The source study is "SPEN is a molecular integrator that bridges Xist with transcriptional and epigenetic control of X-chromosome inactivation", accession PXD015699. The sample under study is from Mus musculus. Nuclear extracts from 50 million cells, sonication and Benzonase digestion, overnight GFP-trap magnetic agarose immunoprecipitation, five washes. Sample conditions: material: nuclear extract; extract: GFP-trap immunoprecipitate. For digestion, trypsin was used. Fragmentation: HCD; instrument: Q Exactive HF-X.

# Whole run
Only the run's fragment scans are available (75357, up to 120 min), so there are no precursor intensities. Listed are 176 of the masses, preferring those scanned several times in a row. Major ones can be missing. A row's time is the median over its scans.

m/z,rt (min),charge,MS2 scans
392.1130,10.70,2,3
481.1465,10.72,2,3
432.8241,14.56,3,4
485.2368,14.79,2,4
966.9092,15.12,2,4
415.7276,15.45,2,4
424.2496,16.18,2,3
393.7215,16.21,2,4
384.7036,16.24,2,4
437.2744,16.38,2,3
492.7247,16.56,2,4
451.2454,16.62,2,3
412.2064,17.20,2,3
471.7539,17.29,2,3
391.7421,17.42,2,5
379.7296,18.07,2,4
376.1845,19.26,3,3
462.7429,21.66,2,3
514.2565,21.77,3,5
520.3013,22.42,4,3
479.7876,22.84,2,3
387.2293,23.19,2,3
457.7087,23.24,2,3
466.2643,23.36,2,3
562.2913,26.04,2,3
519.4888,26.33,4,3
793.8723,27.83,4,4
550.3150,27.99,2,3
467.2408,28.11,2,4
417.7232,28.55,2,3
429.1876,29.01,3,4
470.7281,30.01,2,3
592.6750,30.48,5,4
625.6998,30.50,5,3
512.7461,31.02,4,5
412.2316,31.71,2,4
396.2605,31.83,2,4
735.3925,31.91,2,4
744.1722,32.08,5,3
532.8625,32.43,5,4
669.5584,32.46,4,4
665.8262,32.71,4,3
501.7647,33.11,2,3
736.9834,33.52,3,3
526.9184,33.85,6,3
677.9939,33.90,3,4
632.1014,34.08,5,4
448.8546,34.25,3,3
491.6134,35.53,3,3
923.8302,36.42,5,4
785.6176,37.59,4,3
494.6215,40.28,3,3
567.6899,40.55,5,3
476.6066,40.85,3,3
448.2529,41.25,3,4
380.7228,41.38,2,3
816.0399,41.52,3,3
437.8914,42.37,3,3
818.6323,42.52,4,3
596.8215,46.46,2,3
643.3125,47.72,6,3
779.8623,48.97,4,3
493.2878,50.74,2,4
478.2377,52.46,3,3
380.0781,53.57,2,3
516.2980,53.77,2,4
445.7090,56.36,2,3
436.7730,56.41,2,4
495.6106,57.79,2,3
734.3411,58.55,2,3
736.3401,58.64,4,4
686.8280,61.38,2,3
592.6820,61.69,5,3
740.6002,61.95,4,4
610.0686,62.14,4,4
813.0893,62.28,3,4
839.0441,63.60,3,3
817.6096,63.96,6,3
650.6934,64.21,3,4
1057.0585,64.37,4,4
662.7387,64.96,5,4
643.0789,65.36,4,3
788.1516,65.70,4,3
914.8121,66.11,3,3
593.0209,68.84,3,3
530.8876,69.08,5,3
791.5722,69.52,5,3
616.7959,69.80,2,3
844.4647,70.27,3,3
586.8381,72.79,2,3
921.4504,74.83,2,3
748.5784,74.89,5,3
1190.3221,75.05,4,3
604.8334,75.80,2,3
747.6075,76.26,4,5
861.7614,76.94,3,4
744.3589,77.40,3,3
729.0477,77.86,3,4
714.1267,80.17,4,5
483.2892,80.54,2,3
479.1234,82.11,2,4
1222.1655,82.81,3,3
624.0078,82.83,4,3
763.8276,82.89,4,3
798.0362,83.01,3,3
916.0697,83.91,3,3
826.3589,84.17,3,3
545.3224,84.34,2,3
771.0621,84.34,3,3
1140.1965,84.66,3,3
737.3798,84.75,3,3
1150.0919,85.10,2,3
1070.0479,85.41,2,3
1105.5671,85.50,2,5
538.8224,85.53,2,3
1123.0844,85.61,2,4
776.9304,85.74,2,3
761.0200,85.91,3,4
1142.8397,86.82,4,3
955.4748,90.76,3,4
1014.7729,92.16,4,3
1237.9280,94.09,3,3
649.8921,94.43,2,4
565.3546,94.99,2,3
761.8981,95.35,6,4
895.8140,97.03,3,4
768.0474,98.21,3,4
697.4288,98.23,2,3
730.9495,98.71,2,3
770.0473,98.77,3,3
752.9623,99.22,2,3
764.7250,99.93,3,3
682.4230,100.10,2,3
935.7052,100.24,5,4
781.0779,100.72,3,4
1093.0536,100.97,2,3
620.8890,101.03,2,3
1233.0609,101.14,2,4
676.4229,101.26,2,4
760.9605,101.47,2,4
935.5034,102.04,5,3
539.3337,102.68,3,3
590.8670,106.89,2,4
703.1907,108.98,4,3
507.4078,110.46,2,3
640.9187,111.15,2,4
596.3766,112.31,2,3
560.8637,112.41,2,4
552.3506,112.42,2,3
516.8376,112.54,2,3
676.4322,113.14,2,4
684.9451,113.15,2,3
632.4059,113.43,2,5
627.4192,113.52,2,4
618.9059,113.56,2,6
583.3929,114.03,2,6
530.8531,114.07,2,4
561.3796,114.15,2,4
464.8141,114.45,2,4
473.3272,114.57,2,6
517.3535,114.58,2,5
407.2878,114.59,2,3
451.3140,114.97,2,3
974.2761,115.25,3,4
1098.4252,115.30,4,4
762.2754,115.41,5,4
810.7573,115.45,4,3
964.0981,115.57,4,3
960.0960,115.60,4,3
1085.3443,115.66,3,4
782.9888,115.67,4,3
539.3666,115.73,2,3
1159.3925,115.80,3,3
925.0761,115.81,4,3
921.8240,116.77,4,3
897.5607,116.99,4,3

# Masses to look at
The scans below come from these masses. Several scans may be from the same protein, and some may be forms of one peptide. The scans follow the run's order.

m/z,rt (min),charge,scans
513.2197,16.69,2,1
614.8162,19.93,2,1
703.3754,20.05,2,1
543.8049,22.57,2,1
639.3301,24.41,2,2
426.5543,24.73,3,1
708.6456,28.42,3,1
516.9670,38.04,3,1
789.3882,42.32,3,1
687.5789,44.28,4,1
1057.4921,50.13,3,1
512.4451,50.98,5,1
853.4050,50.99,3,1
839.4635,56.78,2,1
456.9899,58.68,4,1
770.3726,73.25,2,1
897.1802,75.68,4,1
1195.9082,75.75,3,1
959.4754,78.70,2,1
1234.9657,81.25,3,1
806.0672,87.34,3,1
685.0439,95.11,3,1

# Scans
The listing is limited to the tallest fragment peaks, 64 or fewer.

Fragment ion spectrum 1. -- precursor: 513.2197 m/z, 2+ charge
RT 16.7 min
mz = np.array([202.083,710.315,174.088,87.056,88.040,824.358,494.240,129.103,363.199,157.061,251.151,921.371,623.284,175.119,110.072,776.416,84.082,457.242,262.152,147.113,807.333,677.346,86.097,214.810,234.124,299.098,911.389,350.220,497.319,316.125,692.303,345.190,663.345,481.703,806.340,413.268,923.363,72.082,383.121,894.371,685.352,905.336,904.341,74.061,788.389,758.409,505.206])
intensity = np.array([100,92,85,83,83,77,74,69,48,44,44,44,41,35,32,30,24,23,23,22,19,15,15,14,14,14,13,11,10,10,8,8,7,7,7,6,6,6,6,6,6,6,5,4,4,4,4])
What each peak is:
mz,ion
74.061,immonium T
87.056,a(1)
174.088,a(2)
175.119,y(1)
202.083,b(2)
262.152,y(2)
299.098,b(3)-NH3
316.125,b(3)
345.190,y(3)-H2O
363.199,y(3)
494.240,y(4)
623.284,y(5)
692.303,y(6)-H2O
710.315,y(6)
806.340,y(7)-H2O
807.333,y(7)-NH3
824.358,y(7)
894.371,y(8)-NH3
911.389,y(8)
Candidate sequences:
1) NSNSEMTSR (99%)
Protein: E3 SUMO-protein ligase RanBP2 (Ranbp2, Q9ERU9)

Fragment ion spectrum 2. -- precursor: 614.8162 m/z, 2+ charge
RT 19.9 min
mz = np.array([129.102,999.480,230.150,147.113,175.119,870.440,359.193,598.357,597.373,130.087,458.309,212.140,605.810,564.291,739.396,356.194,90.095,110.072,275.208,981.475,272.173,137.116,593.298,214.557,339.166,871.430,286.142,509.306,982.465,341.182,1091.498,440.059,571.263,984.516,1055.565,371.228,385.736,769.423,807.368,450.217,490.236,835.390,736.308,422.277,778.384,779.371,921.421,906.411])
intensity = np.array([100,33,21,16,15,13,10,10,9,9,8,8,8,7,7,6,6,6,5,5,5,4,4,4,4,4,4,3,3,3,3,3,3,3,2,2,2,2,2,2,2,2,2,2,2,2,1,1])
What each peak is:
mz,ion
129.102,y(1)-H2O
130.087,y(1)-NH3
147.113,y(1)
212.140,b(2)-H2O
230.150,b(2)
275.208,y(2)
341.182,b(3)-H2O
359.193,b(3)
422.277,y(3)
490.236,b(4)
509.306,y(4)
564.291,y(9)²⁺
605.810,parent-H2O²⁺
739.396,y(6)
870.440,y(7)
981.475,y(8)-H2O
982.465,y(8)-NH3
999.480,y(8)
Candidate sequences:
1) TKEMTESFKK (99%)
Protein: E3 SUMO-protein ligase RanBP2 (Ranbp2, Q9ERU9)

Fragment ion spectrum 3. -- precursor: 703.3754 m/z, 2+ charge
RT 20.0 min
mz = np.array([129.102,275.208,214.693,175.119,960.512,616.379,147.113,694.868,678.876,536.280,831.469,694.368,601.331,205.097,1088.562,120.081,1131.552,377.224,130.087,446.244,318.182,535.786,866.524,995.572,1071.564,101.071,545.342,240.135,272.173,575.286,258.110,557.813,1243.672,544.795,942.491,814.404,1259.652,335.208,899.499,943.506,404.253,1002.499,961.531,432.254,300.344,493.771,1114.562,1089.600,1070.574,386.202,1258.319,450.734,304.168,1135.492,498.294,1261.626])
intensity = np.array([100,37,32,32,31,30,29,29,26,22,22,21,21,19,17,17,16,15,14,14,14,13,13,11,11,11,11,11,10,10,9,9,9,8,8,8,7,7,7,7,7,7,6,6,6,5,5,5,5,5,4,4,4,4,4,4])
What each peak is:
mz,ion
101.071,immonium Q
120.081,immonium F
129.102,y(1)-H2O
130.087,y(1)-NH3
147.113,y(1)
205.097,b(2)
258.110,int QE
275.208,y(2)
318.182,b(3)
386.202,int QEK
404.253,y(3)
446.244,b(4)
535.786,y(9)-H2O²⁺
536.280,y(9)-NH3²⁺
544.795,y(9)²⁺
575.286,b(5)
601.331,y(10)²⁺
694.368,parent-H2O²⁺
694.868,parent-NH3²⁺
831.469,y(7)
942.491,y(8)-H2O
960.512,y(8)
1002.499,b(9)
1070.574,y(9)-H2O
1071.564,y(9)-NH3
1088.562,y(9)
1131.552,b(10)
1259.652,b(11)
Candidate sequences:
1) FGIQEKGNQEKK (99%)
Protein: E3 SUMO-protein ligase RanBP2 (Ranbp2, Q9ERU9)

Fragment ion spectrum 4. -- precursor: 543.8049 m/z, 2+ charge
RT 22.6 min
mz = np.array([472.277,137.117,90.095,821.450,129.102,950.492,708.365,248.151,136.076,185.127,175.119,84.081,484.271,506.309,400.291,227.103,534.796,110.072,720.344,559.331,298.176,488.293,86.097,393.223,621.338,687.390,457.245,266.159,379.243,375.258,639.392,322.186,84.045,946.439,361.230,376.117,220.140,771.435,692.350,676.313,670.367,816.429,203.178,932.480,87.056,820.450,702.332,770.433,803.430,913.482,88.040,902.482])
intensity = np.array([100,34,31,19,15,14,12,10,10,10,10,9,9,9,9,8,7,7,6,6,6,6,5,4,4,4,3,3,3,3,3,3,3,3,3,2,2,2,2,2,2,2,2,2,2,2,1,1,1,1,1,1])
What each peak is:
mz,ion
84.045,immonium E-H2O
84.081,immonium K-NH3
86.097,immonium L/I
110.072,immonium H
175.119,y(1)
248.151,b(2)-H2O
266.159,b(2)
534.796,parent-H2O²⁺
670.367,b(5)
803.430,y(6)-H2O
821.450,y(6)
Candidate sequences:
1) KHFEKLER (35%)
Protein: Ras-related GTP-binding protein A (Rraga, Q80X95) (or a close relative), if the peptide is right

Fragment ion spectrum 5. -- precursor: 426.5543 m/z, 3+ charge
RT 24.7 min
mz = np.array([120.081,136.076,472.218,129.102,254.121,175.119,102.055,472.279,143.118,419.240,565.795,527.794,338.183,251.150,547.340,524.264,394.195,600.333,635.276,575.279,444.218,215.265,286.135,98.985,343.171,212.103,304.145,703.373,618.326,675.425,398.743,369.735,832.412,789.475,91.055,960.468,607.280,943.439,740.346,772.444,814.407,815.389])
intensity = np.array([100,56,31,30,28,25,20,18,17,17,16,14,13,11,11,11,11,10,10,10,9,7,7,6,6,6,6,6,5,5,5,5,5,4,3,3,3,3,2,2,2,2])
Against scan 3, the neutral mass is about 128.10 Da lighter. The peaks in common include that scan's b(5). Shifted by that mass: that scan's y(8) to 832.412 (y(7) here), y(9) to 960.468 (y(8) here).
What each peak is:
mz,ion
102.055,immonium E
120.081,immonium F
129.102,y(1)-H2O
565.795,y(10)²⁺
575.279,b(5)
703.373,b(6)
814.407,y(7)-H2O
815.389,y(7)-NH3
832.412,y(7)
943.439,y(8)-NH3
960.468,y(8)
Candidate sequences:
1) FGIQEKGNQEK (99%)
Protein: E3 SUMO-protein ligase RanBP2 (Ranbp2, Q9ERU9)

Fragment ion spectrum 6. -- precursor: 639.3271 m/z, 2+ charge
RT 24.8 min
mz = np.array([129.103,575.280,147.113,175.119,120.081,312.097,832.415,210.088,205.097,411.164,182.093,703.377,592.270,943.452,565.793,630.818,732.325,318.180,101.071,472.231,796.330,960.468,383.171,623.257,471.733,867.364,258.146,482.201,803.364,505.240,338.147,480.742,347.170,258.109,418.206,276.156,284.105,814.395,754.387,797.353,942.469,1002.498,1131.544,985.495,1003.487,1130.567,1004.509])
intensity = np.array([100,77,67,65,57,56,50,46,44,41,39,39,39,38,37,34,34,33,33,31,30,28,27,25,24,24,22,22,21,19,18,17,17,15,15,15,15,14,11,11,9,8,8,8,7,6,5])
The same neutral mass as scan 5, in a different charge state and at about the same time. Recurring here: scan 5's b(5), b(6), y(7), y(8) and y(10)²⁺.
What each peak is:
mz,ion
101.071,immonium Q
120.081,immonium F
129.103,y(1)-H2O
147.113,y(1)
205.097,b(2)
258.109,int QE
258.146,y(2)-H2O
276.156,y(2)
318.180,b(3)
471.733,y(8)-H2O²⁺
472.231,y(8)-NH3²⁺
480.742,y(8)²⁺
565.793,y(10)²⁺
575.280,b(5)
630.818,parent-NH3²⁺
703.377,b(6)
814.395,y(7)-H2O
832.415,y(7)
942.469,y(8)-H2O
943.452,y(8)-NH3
960.468,y(8)
1002.498,b(9)
1130.567,y(10)
1131.544,b(10)
Candidate sequences:
1) FGIQEKGNQEK (99%)
Protein: E3 SUMO-protein ligase RanBP2 (Ranbp2, Q9ERU9)

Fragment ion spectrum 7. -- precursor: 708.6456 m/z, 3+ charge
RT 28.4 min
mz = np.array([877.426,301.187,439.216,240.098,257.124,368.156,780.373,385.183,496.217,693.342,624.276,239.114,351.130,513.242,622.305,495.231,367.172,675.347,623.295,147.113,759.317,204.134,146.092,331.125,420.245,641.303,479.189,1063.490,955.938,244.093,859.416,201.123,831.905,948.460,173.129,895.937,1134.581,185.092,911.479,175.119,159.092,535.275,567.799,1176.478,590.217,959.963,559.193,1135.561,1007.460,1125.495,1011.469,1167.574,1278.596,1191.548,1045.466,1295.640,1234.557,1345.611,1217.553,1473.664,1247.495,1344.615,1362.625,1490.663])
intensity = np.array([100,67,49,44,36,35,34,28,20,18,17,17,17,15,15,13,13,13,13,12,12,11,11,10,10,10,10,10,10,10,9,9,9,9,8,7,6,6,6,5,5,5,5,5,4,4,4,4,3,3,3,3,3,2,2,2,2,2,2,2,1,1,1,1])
What each peak is:
mz,ion
147.113,y(1)
173.129,a(2)
185.092,int PS
201.123,b(2)
244.093,int EN
301.187,y(3)-H2O
331.125,int SGAD
420.245,y(4)
439.216,y(9)²⁺
535.275,y(5)
622.305,y(6)
693.342,y(7)
759.317,b(7)
780.373,y(8)
859.416,y(9)-H2O
877.426,y(9)
948.460,y(10)
1063.490,y(11)
1191.548,y(13)
1247.495,b(13)
Candidate sequences:
1) VTDEENASSGADAPSASDTTAK (99%)
Protein: E3 SUMO-protein ligase RanBP2 (Ranbp2, Q9ERU9)
Another precursor seems to contribute: QQQQQQQQQQQQQQQHVTSWPGK/4 at m/z 708.84, with y(2) 204.134, b(2) 257.124, b(3) 385.183, b(4) 513.242, b(5) 641.303, y(6) 675.347, y(11) 1295.640

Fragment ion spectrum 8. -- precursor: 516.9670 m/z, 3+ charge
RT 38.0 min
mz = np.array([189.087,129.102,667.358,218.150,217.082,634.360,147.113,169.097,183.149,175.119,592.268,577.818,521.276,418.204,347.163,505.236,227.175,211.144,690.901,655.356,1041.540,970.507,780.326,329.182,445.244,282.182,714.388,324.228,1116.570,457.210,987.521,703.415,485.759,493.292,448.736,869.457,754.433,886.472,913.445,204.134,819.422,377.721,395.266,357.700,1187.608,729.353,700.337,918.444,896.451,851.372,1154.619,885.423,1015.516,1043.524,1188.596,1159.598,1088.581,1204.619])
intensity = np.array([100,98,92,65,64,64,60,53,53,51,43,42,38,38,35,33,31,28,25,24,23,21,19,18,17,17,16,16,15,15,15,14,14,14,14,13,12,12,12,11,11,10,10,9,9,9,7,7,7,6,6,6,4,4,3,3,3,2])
What each peak is:
mz,ion
129.102,y(1)-H2O
147.113,y(1)
183.149,a(2)
211.144,b(2)
282.182,b(3)
395.266,b(4)
577.818,y(10)²⁺
634.360,y(11)²⁺
886.472,y(8)-H2O
1154.619,y(10)
Candidate sequences:
1) LPALHIAARKDDTK (70%)
2) LPALIHAARKDDTK (20%)
Two adjacent residues could be the other way round.
Protein: Ankyrin-2 (Ank2, Q8C8R3) (or a close relative), if the peptide is right

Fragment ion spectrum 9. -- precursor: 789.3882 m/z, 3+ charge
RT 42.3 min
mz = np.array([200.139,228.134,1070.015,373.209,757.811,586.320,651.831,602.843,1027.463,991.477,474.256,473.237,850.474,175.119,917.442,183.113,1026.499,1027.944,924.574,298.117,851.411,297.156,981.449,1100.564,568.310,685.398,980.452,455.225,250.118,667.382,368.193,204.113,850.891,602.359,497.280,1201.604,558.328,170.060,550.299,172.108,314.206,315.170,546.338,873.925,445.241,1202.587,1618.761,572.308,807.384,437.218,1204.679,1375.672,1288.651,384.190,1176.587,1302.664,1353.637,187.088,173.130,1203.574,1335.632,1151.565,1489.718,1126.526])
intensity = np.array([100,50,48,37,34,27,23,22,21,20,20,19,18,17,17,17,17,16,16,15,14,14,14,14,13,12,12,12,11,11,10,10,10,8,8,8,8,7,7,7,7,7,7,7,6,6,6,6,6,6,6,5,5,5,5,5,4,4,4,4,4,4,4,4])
What each peak is:
mz,ion
200.139,a(2)
228.134,b(2)
297.156,b(3)-H2O
315.170,b(3)
368.193,b(4)-H2O
373.209,y(3)
474.256,y(4)
602.359,y(5)
850.474,y(7)
873.925,y(15)²⁺
917.442,y(16)²⁺
991.477,b(9)
1026.499,y(18)²⁺
1070.015,y(19)²⁺
1100.564,y(9)
1201.604,y(10)
1288.651,y(11)
1335.632,b(13)-H2O
1353.637,b(13)
1375.672,y(12)
1489.718,y(13)
1618.761,y(14)
Candidate sequences:
1) NLSAFSKENSSTSYTFKTPEK (99%)
Protein: E3 SUMO-protein ligase RanBP2 (Ranbp2, Q9ERU9)

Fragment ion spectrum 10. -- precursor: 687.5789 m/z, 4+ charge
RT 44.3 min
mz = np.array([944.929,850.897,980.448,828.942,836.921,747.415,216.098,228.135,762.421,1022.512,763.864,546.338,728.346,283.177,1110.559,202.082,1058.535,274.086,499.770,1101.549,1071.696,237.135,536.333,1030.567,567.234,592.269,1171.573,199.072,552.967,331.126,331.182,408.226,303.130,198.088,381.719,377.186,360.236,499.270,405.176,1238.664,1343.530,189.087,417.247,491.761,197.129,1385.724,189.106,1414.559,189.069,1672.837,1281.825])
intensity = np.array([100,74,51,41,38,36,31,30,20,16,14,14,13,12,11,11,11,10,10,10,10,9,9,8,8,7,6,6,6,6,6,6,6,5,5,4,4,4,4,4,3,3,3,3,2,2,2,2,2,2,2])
What each peak is:
mz,ion
198.088,b(2)-H2O
199.072,b(2)-NH3
216.098,b(2)
303.130,b(3)
331.126,int SNE
408.226,y(3)
762.421,y(6)
836.921,y(14)²⁺
1022.512,y(18)²⁺
1101.549,y(20)²⁺
1110.559,y(9)
1238.664,y(10)
1385.724,y(11)
1672.837,y(14)
Candidate sequences:
1) SQSNESAGSQVGTEFKSNFPEKNFK (90%)
Protein: E3 SUMO-protein ligase RanBP2 (Ranbp2, Q9ERU9)

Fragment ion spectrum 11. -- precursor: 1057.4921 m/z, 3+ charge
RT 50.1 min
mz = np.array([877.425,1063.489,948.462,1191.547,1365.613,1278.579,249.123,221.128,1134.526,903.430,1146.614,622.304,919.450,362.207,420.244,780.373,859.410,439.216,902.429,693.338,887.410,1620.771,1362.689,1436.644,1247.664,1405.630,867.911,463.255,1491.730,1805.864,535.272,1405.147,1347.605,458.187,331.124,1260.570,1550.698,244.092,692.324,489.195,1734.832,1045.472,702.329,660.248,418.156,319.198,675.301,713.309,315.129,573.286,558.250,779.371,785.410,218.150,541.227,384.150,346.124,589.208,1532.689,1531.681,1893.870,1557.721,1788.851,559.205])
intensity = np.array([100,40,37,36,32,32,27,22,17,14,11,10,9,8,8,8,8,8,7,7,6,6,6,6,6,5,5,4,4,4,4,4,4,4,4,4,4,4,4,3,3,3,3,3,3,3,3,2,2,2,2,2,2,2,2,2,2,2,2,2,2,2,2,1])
Compared with scan 7, this peptide measures about 1046.54 Da heavier. Shared peaks include that scan's y(6), y(7), y(8), y(9), y(9)²⁺, y(10), y(11) and y(13). Shifted by that mass: scan 7's b(2) to 1247.664 (b(11) here), b(7) to 1805.864 (b(16) here).
What each peak is:
mz,ion
218.150,y(2)
221.128,a(2)
244.092,int DQ
249.123,b(2)
315.129,int ENA
319.198,y(3)
331.124,int TND
346.124,int TDE
362.207,b(3)
420.244,y(4)
439.216,y(9)²⁺
458.187,int PSASD
463.255,b(4)
535.272,y(5)
622.304,y(6)
675.301,b(6)-NH3
692.324,b(6)
693.338,y(7)
780.373,y(8)
859.410,y(9)-H2O
867.911,b(15)²⁺
877.425,y(9)
902.429,b(8)-NH3
903.430,b(16)²⁺
919.450,b(8)
948.462,y(10)
1045.472,y(11)-H2O
1063.489,y(11)
1134.526,y(12)
1146.614,b(10)
1191.547,y(13)
1247.664,b(11)
1260.570,y(14)-H2O
1278.579,y(14)
1347.605,y(15)-H2O
1362.689,b(12)
1365.613,y(15)
1436.644,y(16)
1491.730,b(13)
1532.689,y(17)-H2O
1550.698,y(17)
1620.771,b(14)
1805.864,b(16)
Candidate sequences:
1) TFLTNDQVKVTDEENASSGADAPSASDTTAK (99%)
Protein: E3 SUMO-protein ligase RanBP2 (Ranbp2, Q9ERU9)

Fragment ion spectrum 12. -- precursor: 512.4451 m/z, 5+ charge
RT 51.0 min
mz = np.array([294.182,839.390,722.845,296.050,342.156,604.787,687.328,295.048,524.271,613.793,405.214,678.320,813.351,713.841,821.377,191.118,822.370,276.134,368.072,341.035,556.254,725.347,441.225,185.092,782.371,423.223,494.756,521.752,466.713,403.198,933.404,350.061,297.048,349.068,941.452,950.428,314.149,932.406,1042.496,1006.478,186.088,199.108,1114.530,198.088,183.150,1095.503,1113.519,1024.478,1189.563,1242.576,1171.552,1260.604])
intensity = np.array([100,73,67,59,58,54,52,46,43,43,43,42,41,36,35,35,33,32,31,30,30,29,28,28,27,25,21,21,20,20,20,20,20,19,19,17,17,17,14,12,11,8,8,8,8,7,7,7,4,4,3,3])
What each peak is:
mz,ion
185.092,int PS
186.088,int QG
199.108,int TP
276.134,int FQ
294.182,y(2)
342.156,b(3)
403.198,int PSFA
405.214,y(3)-H2O
423.223,y(3)
441.225,b(4)
521.752,b(9)²⁺
524.271,y(4)
556.254,b(5)
604.787,b(11)-H2O²⁺
613.793,b(11)²⁺
678.320,b(12)-H2O²⁺
687.328,b(12)²⁺
713.841,b(13)-H2O²⁺
722.845,b(13)²⁺
725.347,y(6)
782.371,y(7)
813.351,b(7)
821.377,y(8)-H2O
822.370,y(8)-NH3
839.390,y(8)
941.452,b(8)
950.428,y(9)-NH3
1024.478,b(9)-H2O
1042.496,b(9)
Candidate sequences:
1) FGHVDQEKTPSFAFQGGSNTEFK (99%)
Protein: E3 SUMO-protein ligase RanBP2 (Ranbp2, Q9ERU9)

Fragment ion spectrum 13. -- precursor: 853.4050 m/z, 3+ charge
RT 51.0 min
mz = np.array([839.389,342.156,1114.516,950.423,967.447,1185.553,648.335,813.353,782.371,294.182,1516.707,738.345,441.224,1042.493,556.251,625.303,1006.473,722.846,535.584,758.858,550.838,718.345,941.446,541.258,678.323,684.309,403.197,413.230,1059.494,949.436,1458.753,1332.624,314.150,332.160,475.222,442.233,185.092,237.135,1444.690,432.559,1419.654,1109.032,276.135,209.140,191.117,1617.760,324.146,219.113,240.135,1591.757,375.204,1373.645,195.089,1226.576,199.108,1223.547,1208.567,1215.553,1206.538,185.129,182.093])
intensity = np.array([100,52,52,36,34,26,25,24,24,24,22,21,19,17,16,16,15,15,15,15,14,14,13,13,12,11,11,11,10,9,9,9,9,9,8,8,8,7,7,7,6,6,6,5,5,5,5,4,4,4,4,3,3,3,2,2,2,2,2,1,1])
The same neutral mass as scan 12, at another charge and at about the same time. Recurring here: scan 12's b(5), b(7), b(8), b(9), b(13)²⁺, y(2), y(7) and y(8).
What each peak is:
mz,ion
185.092,int PS
191.117,int FA-CO
195.089,int GH
199.108,int TP
209.140,int HV-CO
219.113,int FA
237.135,int HV
276.135,int FQ
294.182,y(2)
314.150,int PSF-H2O
324.146,b(3)-H2O
332.160,int PSF
342.156,b(3)
403.197,int PSFA
413.230,a(4)
441.224,b(4)
475.222,y(9)-H2O²⁺
556.251,b(5)
678.323,b(12)-H2O²⁺
684.309,b(6)
722.846,b(13)²⁺
758.858,y(14)²⁺
782.371,y(7)
813.353,b(7)
839.389,y(8)
941.446,b(8)
949.436,y(9)-H2O
950.423,y(9)-NH3
967.447,y(9)
1042.493,b(9)
1059.494,y(19)²⁺
1109.032,y(20)²⁺
1114.516,y(10)
1185.553,y(11)
1206.538,b(22)²⁺
1208.567,b(11)-H2O
1226.576,b(11)
1332.624,y(12)
1373.645,b(12)
1419.654,y(13)
1444.690,b(13)
1516.707,y(14)
1591.757,b(14)
1617.760,y(15)
Candidate sequences:
1) FGHVDQEKTPSFAFQGGSNTEFK (99%)
Protein: E3 SUMO-protein ligase RanBP2 (Ranbp2, Q9ERU9)

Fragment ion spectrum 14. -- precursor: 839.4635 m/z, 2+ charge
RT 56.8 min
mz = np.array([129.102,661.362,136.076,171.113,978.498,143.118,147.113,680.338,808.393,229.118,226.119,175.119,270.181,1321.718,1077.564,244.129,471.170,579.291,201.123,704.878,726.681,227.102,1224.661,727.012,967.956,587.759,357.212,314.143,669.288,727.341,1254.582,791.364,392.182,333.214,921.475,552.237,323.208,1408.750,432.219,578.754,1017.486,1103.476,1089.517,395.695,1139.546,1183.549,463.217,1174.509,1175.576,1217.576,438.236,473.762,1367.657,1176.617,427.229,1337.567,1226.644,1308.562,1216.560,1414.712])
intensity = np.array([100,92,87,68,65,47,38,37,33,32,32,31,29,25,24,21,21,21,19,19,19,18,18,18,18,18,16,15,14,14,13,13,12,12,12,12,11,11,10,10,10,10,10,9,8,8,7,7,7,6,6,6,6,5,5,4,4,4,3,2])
What each peak is:
mz,ion
129.102,y(1)-H2O
143.118,a(2)
147.113,y(1)
171.113,b(2)
270.181,b(3)
323.208,int PPK
333.214,y(3)
357.212,b(4)
661.362,y(12)²⁺
704.878,y(13)²⁺
1224.661,y(11)
1321.718,y(12)
1408.750,y(13)
Candidate sequences:
1) AVVSPPKFVFGSESVK (90%)
Protein: E3 SUMO-protein ligase RanBP2 (Ranbp2, Q9ERU9)

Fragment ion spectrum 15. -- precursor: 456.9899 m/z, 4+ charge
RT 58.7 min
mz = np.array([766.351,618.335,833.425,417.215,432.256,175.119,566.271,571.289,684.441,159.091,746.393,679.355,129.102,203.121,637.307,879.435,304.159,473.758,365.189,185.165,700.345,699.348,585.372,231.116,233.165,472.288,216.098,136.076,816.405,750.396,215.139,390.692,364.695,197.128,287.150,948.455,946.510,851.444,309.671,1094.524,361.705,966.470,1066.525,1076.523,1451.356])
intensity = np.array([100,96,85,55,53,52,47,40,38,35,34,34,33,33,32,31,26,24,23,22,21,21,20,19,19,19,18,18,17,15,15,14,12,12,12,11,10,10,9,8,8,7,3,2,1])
What each peak is:
mz,ion
159.091,immonium W
175.119,y(1)
216.098,int SQ
233.165,a(2)
304.159,y(2)
309.671,y(4)²⁺
364.695,y(5)-H2O²⁺
365.189,y(5)-NH3²⁺
417.215,y(6)²⁺
432.256,y(3)
473.758,y(7)²⁺
566.271,int FRFD
571.289,y(13)³⁺
618.335,y(4)
679.355,b(5)
746.393,y(5)
750.396,b(6)
816.405,y(6)-NH3
833.425,y(6)
851.444,a(7)
879.435,b(7)
946.510,y(7)
Candidate sequences:
1) LFRFDAEISQWKER (99%)
Protein: E3 SUMO-protein ligase RanBP2 (Ranbp2, Q9ERU9)

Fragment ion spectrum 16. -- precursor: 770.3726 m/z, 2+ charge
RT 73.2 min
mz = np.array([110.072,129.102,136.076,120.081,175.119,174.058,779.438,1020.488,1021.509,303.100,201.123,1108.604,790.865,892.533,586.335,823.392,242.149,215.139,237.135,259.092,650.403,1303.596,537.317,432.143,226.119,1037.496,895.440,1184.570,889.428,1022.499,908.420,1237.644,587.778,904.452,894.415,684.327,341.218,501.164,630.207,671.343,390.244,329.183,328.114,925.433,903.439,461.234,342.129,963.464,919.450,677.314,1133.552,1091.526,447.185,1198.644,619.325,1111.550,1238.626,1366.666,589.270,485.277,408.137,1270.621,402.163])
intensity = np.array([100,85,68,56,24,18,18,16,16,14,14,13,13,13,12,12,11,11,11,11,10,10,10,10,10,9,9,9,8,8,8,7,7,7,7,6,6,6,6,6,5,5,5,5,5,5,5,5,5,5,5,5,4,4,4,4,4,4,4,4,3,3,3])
What each peak is:
mz,ion
120.081,immonium F
129.102,y(1)-H2O
174.058,b(1)
303.100,b(2)
390.244,y(3)
432.143,b(3)
501.164,b(4)-H2O
537.317,y(4)
619.325,y(10)²⁺
630.207,b(5)-H2O
650.403,y(5)
779.438,y(6)
892.533,y(7)
1108.604,y(9)
1237.644,y(10)
1366.666,y(11)
Candidate sequences:
1) [Acetyl]-MEESELEIFRSK (99%)
Protein: F-box only protein 15 (Fbxo15, Q3TJW2)
Another precursor seems to contribute: KMDEYVASLHLPSFDAHLTELTDDQAK/4 at m/z 769.38, with y(4) 461.234, y(6) 677.314, y(9) 1020.488, b(9) 1037.496, y(11) 1270.621

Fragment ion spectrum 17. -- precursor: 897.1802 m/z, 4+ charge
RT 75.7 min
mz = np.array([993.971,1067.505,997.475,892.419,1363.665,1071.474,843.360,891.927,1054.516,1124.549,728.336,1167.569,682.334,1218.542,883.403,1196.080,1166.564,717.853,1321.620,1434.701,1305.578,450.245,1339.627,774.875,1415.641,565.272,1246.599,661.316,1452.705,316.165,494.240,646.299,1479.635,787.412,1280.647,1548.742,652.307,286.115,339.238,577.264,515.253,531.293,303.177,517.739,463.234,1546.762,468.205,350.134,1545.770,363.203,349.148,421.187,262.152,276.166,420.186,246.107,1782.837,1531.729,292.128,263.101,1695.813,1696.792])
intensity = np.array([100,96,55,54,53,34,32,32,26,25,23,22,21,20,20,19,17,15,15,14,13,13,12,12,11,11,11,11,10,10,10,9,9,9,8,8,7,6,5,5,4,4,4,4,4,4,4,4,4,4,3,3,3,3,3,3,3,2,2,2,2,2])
Relative to scan 1, this peptide measures about 2560.27 Da heavier. Recurring here: scan 1's y(2), y(3) and y(4).
What each peak is:
mz,ion
246.107,int SSA
262.152,y(2)
292.128,int GFS
316.165,int PFA
339.238,int PLK
349.148,int SFN
363.203,y(3)
420.186,int SFNA
463.234,int PFAF
494.240,y(4)
531.293,b(5)
577.264,y(10)²⁺
661.316,b(14)-H2O²⁺
682.334,y(12)²⁺
717.853,y(13)²⁺
774.875,y(14)²⁺
891.927,y(16)²⁺
993.971,y(18)²⁺
1067.505,y(19)²⁺
1167.569,y(21)²⁺
1196.080,y(22)²⁺
1246.599,y(23)²⁺
1321.620,b(14)-H2O
1339.627,b(14)
1363.665,y(12)
1434.701,y(13)
1452.705,b(15)
1531.729,y(14)-NH3
1548.742,y(14)
1695.813,y(15)
1782.837,y(16)
Candidate sequences:
1) SKPFAFGNSSATGSLFGFSFNAPLKNSNSEMTSR (90%)
Protein: E3 SUMO-protein ligase RanBP2 (Ranbp2, Q9ERU9)

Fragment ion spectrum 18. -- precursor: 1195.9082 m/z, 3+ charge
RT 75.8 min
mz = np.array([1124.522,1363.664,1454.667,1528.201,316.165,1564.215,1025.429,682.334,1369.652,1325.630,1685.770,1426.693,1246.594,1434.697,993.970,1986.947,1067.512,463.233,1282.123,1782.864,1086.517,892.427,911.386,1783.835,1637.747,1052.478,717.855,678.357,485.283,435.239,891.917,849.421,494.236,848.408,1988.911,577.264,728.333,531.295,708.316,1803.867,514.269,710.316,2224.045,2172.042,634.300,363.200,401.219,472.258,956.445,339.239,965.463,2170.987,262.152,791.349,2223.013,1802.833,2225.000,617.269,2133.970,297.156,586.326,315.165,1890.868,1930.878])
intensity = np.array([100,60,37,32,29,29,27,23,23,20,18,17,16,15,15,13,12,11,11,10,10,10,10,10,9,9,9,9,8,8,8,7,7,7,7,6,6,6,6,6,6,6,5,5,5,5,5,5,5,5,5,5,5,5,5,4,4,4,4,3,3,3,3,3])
The same neutral mass as scan 17, in a different charge state and at about the same time. The peaks in common include scan 17's y(12)²⁺, y(13), y(13)²⁺, y(16), y(16)²⁺, y(18)²⁺, y(19)²⁺ and y(23)²⁺.
What each peak is:
mz,ion
262.152,y(2)
316.165,int PFA
339.239,int PLK
363.200,y(3)
463.233,int PFAF
494.236,y(4)
514.269,b(5)-NH3
531.295,b(5)
577.264,y(10)²⁺
634.300,int PFAFGN
678.357,b(6)
682.334,y(12)²⁺
710.316,y(6)
717.855,y(13)²⁺
848.408,y(15)²⁺
849.421,b(8)
891.917,y(16)²⁺
911.386,y(8)
956.445,y(17)-H2O²⁺
965.463,y(17)²⁺
993.970,y(18)²⁺
1025.429,y(9)
1067.512,y(19)²⁺
1246.594,y(23)²⁺
1282.123,y(24)²⁺
1325.630,y(25)²⁺
1363.664,y(12)
1434.697,y(13)
1454.667,y(28)²⁺
1528.201,y(29)²⁺
1685.770,y(32)²⁺
1782.864,y(16)
1803.867,b(18)
1890.868,b(19)
1986.947,y(18)
2133.970,y(19)
2223.013,b(22)
Candidate sequences:
1) SKPFAFGNSSATGSLFGFSFNAPLKNSNSEMTSR (99%)
Protein: E3 SUMO-protein ligase RanBP2 (Ranbp2, Q9ERU9)

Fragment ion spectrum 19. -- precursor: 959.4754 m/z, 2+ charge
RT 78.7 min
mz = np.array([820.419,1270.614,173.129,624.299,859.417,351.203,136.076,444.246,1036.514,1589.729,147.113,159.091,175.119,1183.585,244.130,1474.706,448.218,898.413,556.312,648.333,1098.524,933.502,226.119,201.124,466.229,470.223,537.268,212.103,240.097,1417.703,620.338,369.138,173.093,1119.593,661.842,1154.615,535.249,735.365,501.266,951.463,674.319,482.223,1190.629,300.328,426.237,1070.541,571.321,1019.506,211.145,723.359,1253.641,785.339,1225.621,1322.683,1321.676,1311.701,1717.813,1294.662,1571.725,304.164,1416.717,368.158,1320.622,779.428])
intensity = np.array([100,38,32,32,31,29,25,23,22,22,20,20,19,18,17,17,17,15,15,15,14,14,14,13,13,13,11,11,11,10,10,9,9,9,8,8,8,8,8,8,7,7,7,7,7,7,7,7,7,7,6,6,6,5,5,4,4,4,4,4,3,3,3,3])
What each peak is:
mz,ion
147.113,y(1)
173.129,a(2)
201.124,b(2)
211.145,int IP
244.130,int KD
351.203,y(3)
426.237,b(4)-H2O
444.246,b(4)
448.218,y(4)-H2O
466.229,y(4)
470.223,int PVSAD
501.266,b(5)
537.268,y(5)
620.338,a(6)
624.299,y(6)
648.333,b(6)
723.359,y(7)
735.365,b(7)
820.419,y(8)
859.417,y(16)²⁺
933.502,y(9)
1036.514,y(10)
1070.541,a(10)
1098.524,b(10)
1183.585,y(11)
1270.614,y(12)
1294.662,b(12)
1474.706,y(14)
1571.725,y(15)-H2O
1589.729,y(15)
1717.813,y(16)
Candidate sequences:
1) SIKDGFSFCIPVSADGFK (99%)
Protein: E3 SUMO-protein ligase RanBP2 (Ranbp2, Q9ERU9)

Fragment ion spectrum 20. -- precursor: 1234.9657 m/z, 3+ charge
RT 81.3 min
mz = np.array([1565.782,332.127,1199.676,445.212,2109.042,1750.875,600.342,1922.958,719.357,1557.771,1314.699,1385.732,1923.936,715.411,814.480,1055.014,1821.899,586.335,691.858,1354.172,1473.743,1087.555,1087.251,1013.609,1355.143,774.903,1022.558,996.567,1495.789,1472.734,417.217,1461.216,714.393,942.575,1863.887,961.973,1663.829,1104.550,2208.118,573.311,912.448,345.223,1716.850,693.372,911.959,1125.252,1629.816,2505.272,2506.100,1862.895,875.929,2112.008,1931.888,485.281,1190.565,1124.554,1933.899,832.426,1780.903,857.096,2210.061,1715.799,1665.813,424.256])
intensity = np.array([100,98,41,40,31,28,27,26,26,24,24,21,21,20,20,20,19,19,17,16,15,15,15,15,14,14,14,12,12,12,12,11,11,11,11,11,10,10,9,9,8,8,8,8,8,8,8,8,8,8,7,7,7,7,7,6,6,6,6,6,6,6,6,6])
What each peak is:
mz,ion
332.127,b(3)
345.223,y(3)
417.217,a(4)
424.256,int PLNV
445.212,b(4)
573.311,b(5)
600.342,y(11)²⁺
691.858,b(13)²⁺
693.372,y(13)²⁺
715.411,y(6)
774.903,y(14)²⁺
814.480,y(7)
832.426,y(15)²⁺
875.929,y(16)²⁺
942.575,y(8)
961.973,y(18)²⁺
996.567,b(9)
1013.609,y(9)
1055.014,y(19)²⁺
1104.550,y(20)²⁺
1199.676,y(11)
1314.699,y(12)
1354.172,y(25)²⁺
1385.732,y(13)
1495.789,b(14)
1565.782,y(29)²⁺
1663.829,y(15)
1750.875,y(16)
1821.899,y(17)
1922.958,y(18)
2109.042,y(19)
2208.118,y(20)
Candidate sequences:
1) AMELKPLNVSNNALVWTASDYADGEAKVEQLAVR (99%)
Protein: E3 SUMO-protein ligase RanBP2 (Ranbp2, Q9ERU9)

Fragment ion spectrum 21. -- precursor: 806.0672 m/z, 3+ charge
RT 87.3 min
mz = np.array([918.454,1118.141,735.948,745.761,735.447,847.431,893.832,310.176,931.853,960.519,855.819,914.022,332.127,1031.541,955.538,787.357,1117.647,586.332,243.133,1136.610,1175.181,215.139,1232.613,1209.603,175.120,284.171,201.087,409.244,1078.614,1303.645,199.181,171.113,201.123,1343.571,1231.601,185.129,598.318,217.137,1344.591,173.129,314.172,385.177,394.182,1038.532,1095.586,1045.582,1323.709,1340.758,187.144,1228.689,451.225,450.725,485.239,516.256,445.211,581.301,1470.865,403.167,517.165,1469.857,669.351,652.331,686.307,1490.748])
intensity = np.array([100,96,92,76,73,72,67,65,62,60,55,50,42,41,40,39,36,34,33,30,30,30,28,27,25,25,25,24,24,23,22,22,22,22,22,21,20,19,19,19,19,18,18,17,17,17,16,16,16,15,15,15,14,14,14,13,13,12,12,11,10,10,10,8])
What each peak is:
mz,ion
171.113,b(2)
284.171,y(2)
485.239,b(6)
598.318,b(7)
652.331,y(11)²⁺
669.351,b(8)
847.431,y(7)
960.519,y(8)
1303.645,y(11)
1343.571,b(14)
Candidate sequences:
1) LGAGDAIAEESVDDIISSEFIHK (90%)
Protein: Mitoguardin 1 (Miga1, Q4QQM5)

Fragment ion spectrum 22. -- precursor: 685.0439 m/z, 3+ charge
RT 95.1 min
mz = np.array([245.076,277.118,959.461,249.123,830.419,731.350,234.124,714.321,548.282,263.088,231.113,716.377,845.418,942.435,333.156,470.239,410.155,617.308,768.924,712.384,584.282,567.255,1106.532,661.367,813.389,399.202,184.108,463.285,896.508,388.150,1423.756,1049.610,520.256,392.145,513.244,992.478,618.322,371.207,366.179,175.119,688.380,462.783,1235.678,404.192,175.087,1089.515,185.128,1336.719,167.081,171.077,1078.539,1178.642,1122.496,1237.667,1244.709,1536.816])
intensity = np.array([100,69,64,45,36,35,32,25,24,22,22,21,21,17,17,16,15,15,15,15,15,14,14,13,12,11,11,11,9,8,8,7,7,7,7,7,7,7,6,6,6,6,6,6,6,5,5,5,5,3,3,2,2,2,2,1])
What each peak is:
mz,ion
175.119,y(1)
234.124,a(2)
333.156,b(3)
404.192,b(4)
548.282,y(4)
661.367,y(5)
712.384,y(12)²⁺
768.924,y(13)²⁺
896.508,y(16)²⁺
1049.610,y(8)
1178.642,y(9)
1235.678,y(10)
1336.719,y(11)
1423.756,y(12)
Candidate sequences:
1) NFAALLSTGEFLKLPFER (99%)
Protein: Kelch-like protein 13 (Klhl13, Q80TF4)

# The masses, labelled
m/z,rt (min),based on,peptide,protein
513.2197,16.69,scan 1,NSNSEMTSR,Ranbp2
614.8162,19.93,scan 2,TKEMTESFKK,Ranbp2
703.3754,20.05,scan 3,FGIQEKGNQEKK,Ranbp2
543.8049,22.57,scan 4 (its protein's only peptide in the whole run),KHFEKLER (only a guess),"Rraga (or a close relative), if the peptide is right (rests on one peptide)"
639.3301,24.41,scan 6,FGIQEKGNQEK,Ranbp2
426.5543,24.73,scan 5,FGIQEKGNQEK,Ranbp2
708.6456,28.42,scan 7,VTDEENASSGADAPSASDTTAK,Ranbp2
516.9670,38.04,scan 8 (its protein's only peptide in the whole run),LPALHIAARKDDTK (uncertain),"Ank2 (or a close relative), if the peptide is right (rests on one peptide)"
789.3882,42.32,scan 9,NLSAFSKENSSTSYTFKTPEK,Ranbp2
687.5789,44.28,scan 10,SQSNESAGSQVGTEFKSNFPEKNFK,Ranbp2
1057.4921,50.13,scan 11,TFLTNDQVKVTDEENASSGADAPSASDTTAK,Ranbp2
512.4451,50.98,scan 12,FGHVDQEKTPSFAFQGGSNTEFK,Ranbp2
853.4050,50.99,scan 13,FGHVDQEKTPSFAFQGGSNTEFK,Ranbp2
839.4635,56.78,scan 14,AVVSPPKFVFGSESVK,Ranbp2
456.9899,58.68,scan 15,LFRFDAEISQWKER,Ranbp2
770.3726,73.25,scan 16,[Acetyl]-MEESELEIFRSK,Fbxo15
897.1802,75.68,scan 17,SKPFAFGNSSATGSLFGFSFNAPLKNSNSEMTSR,Ranbp2
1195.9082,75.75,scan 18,SKPFAFGNSSATGSLFGFSFNAPLKNSNSEMTSR,Ranbp2
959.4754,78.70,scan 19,SIKDGFSFCIPVSADGFK,Ranbp2
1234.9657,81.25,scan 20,AMELKPLNVSNNALVWTASDYADGEAKVEQLAVR,Ranbp2
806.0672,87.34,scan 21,LGAGDAIAEESVDDIISSEFIHK,Miga1
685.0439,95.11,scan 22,NFAALLSTGEFLKLPFER,Klhl13

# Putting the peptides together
- Scans 1, 2, 3, 5, 6, 7, 9, 10, 11, 12, 13, 14, 15, 17, 18, 19 and 20: 14 peptides of E3 SUMO-protein ligase RanBP2 (Ranbp2, Q9ERU9). These scans cover residues 1662-1686, 1696-1748, 1879-1892, 2019-2049, 2345-2360, 2368-2401, 2433-2453, 2819-2852 and 2855-2864 of its 3053 residues.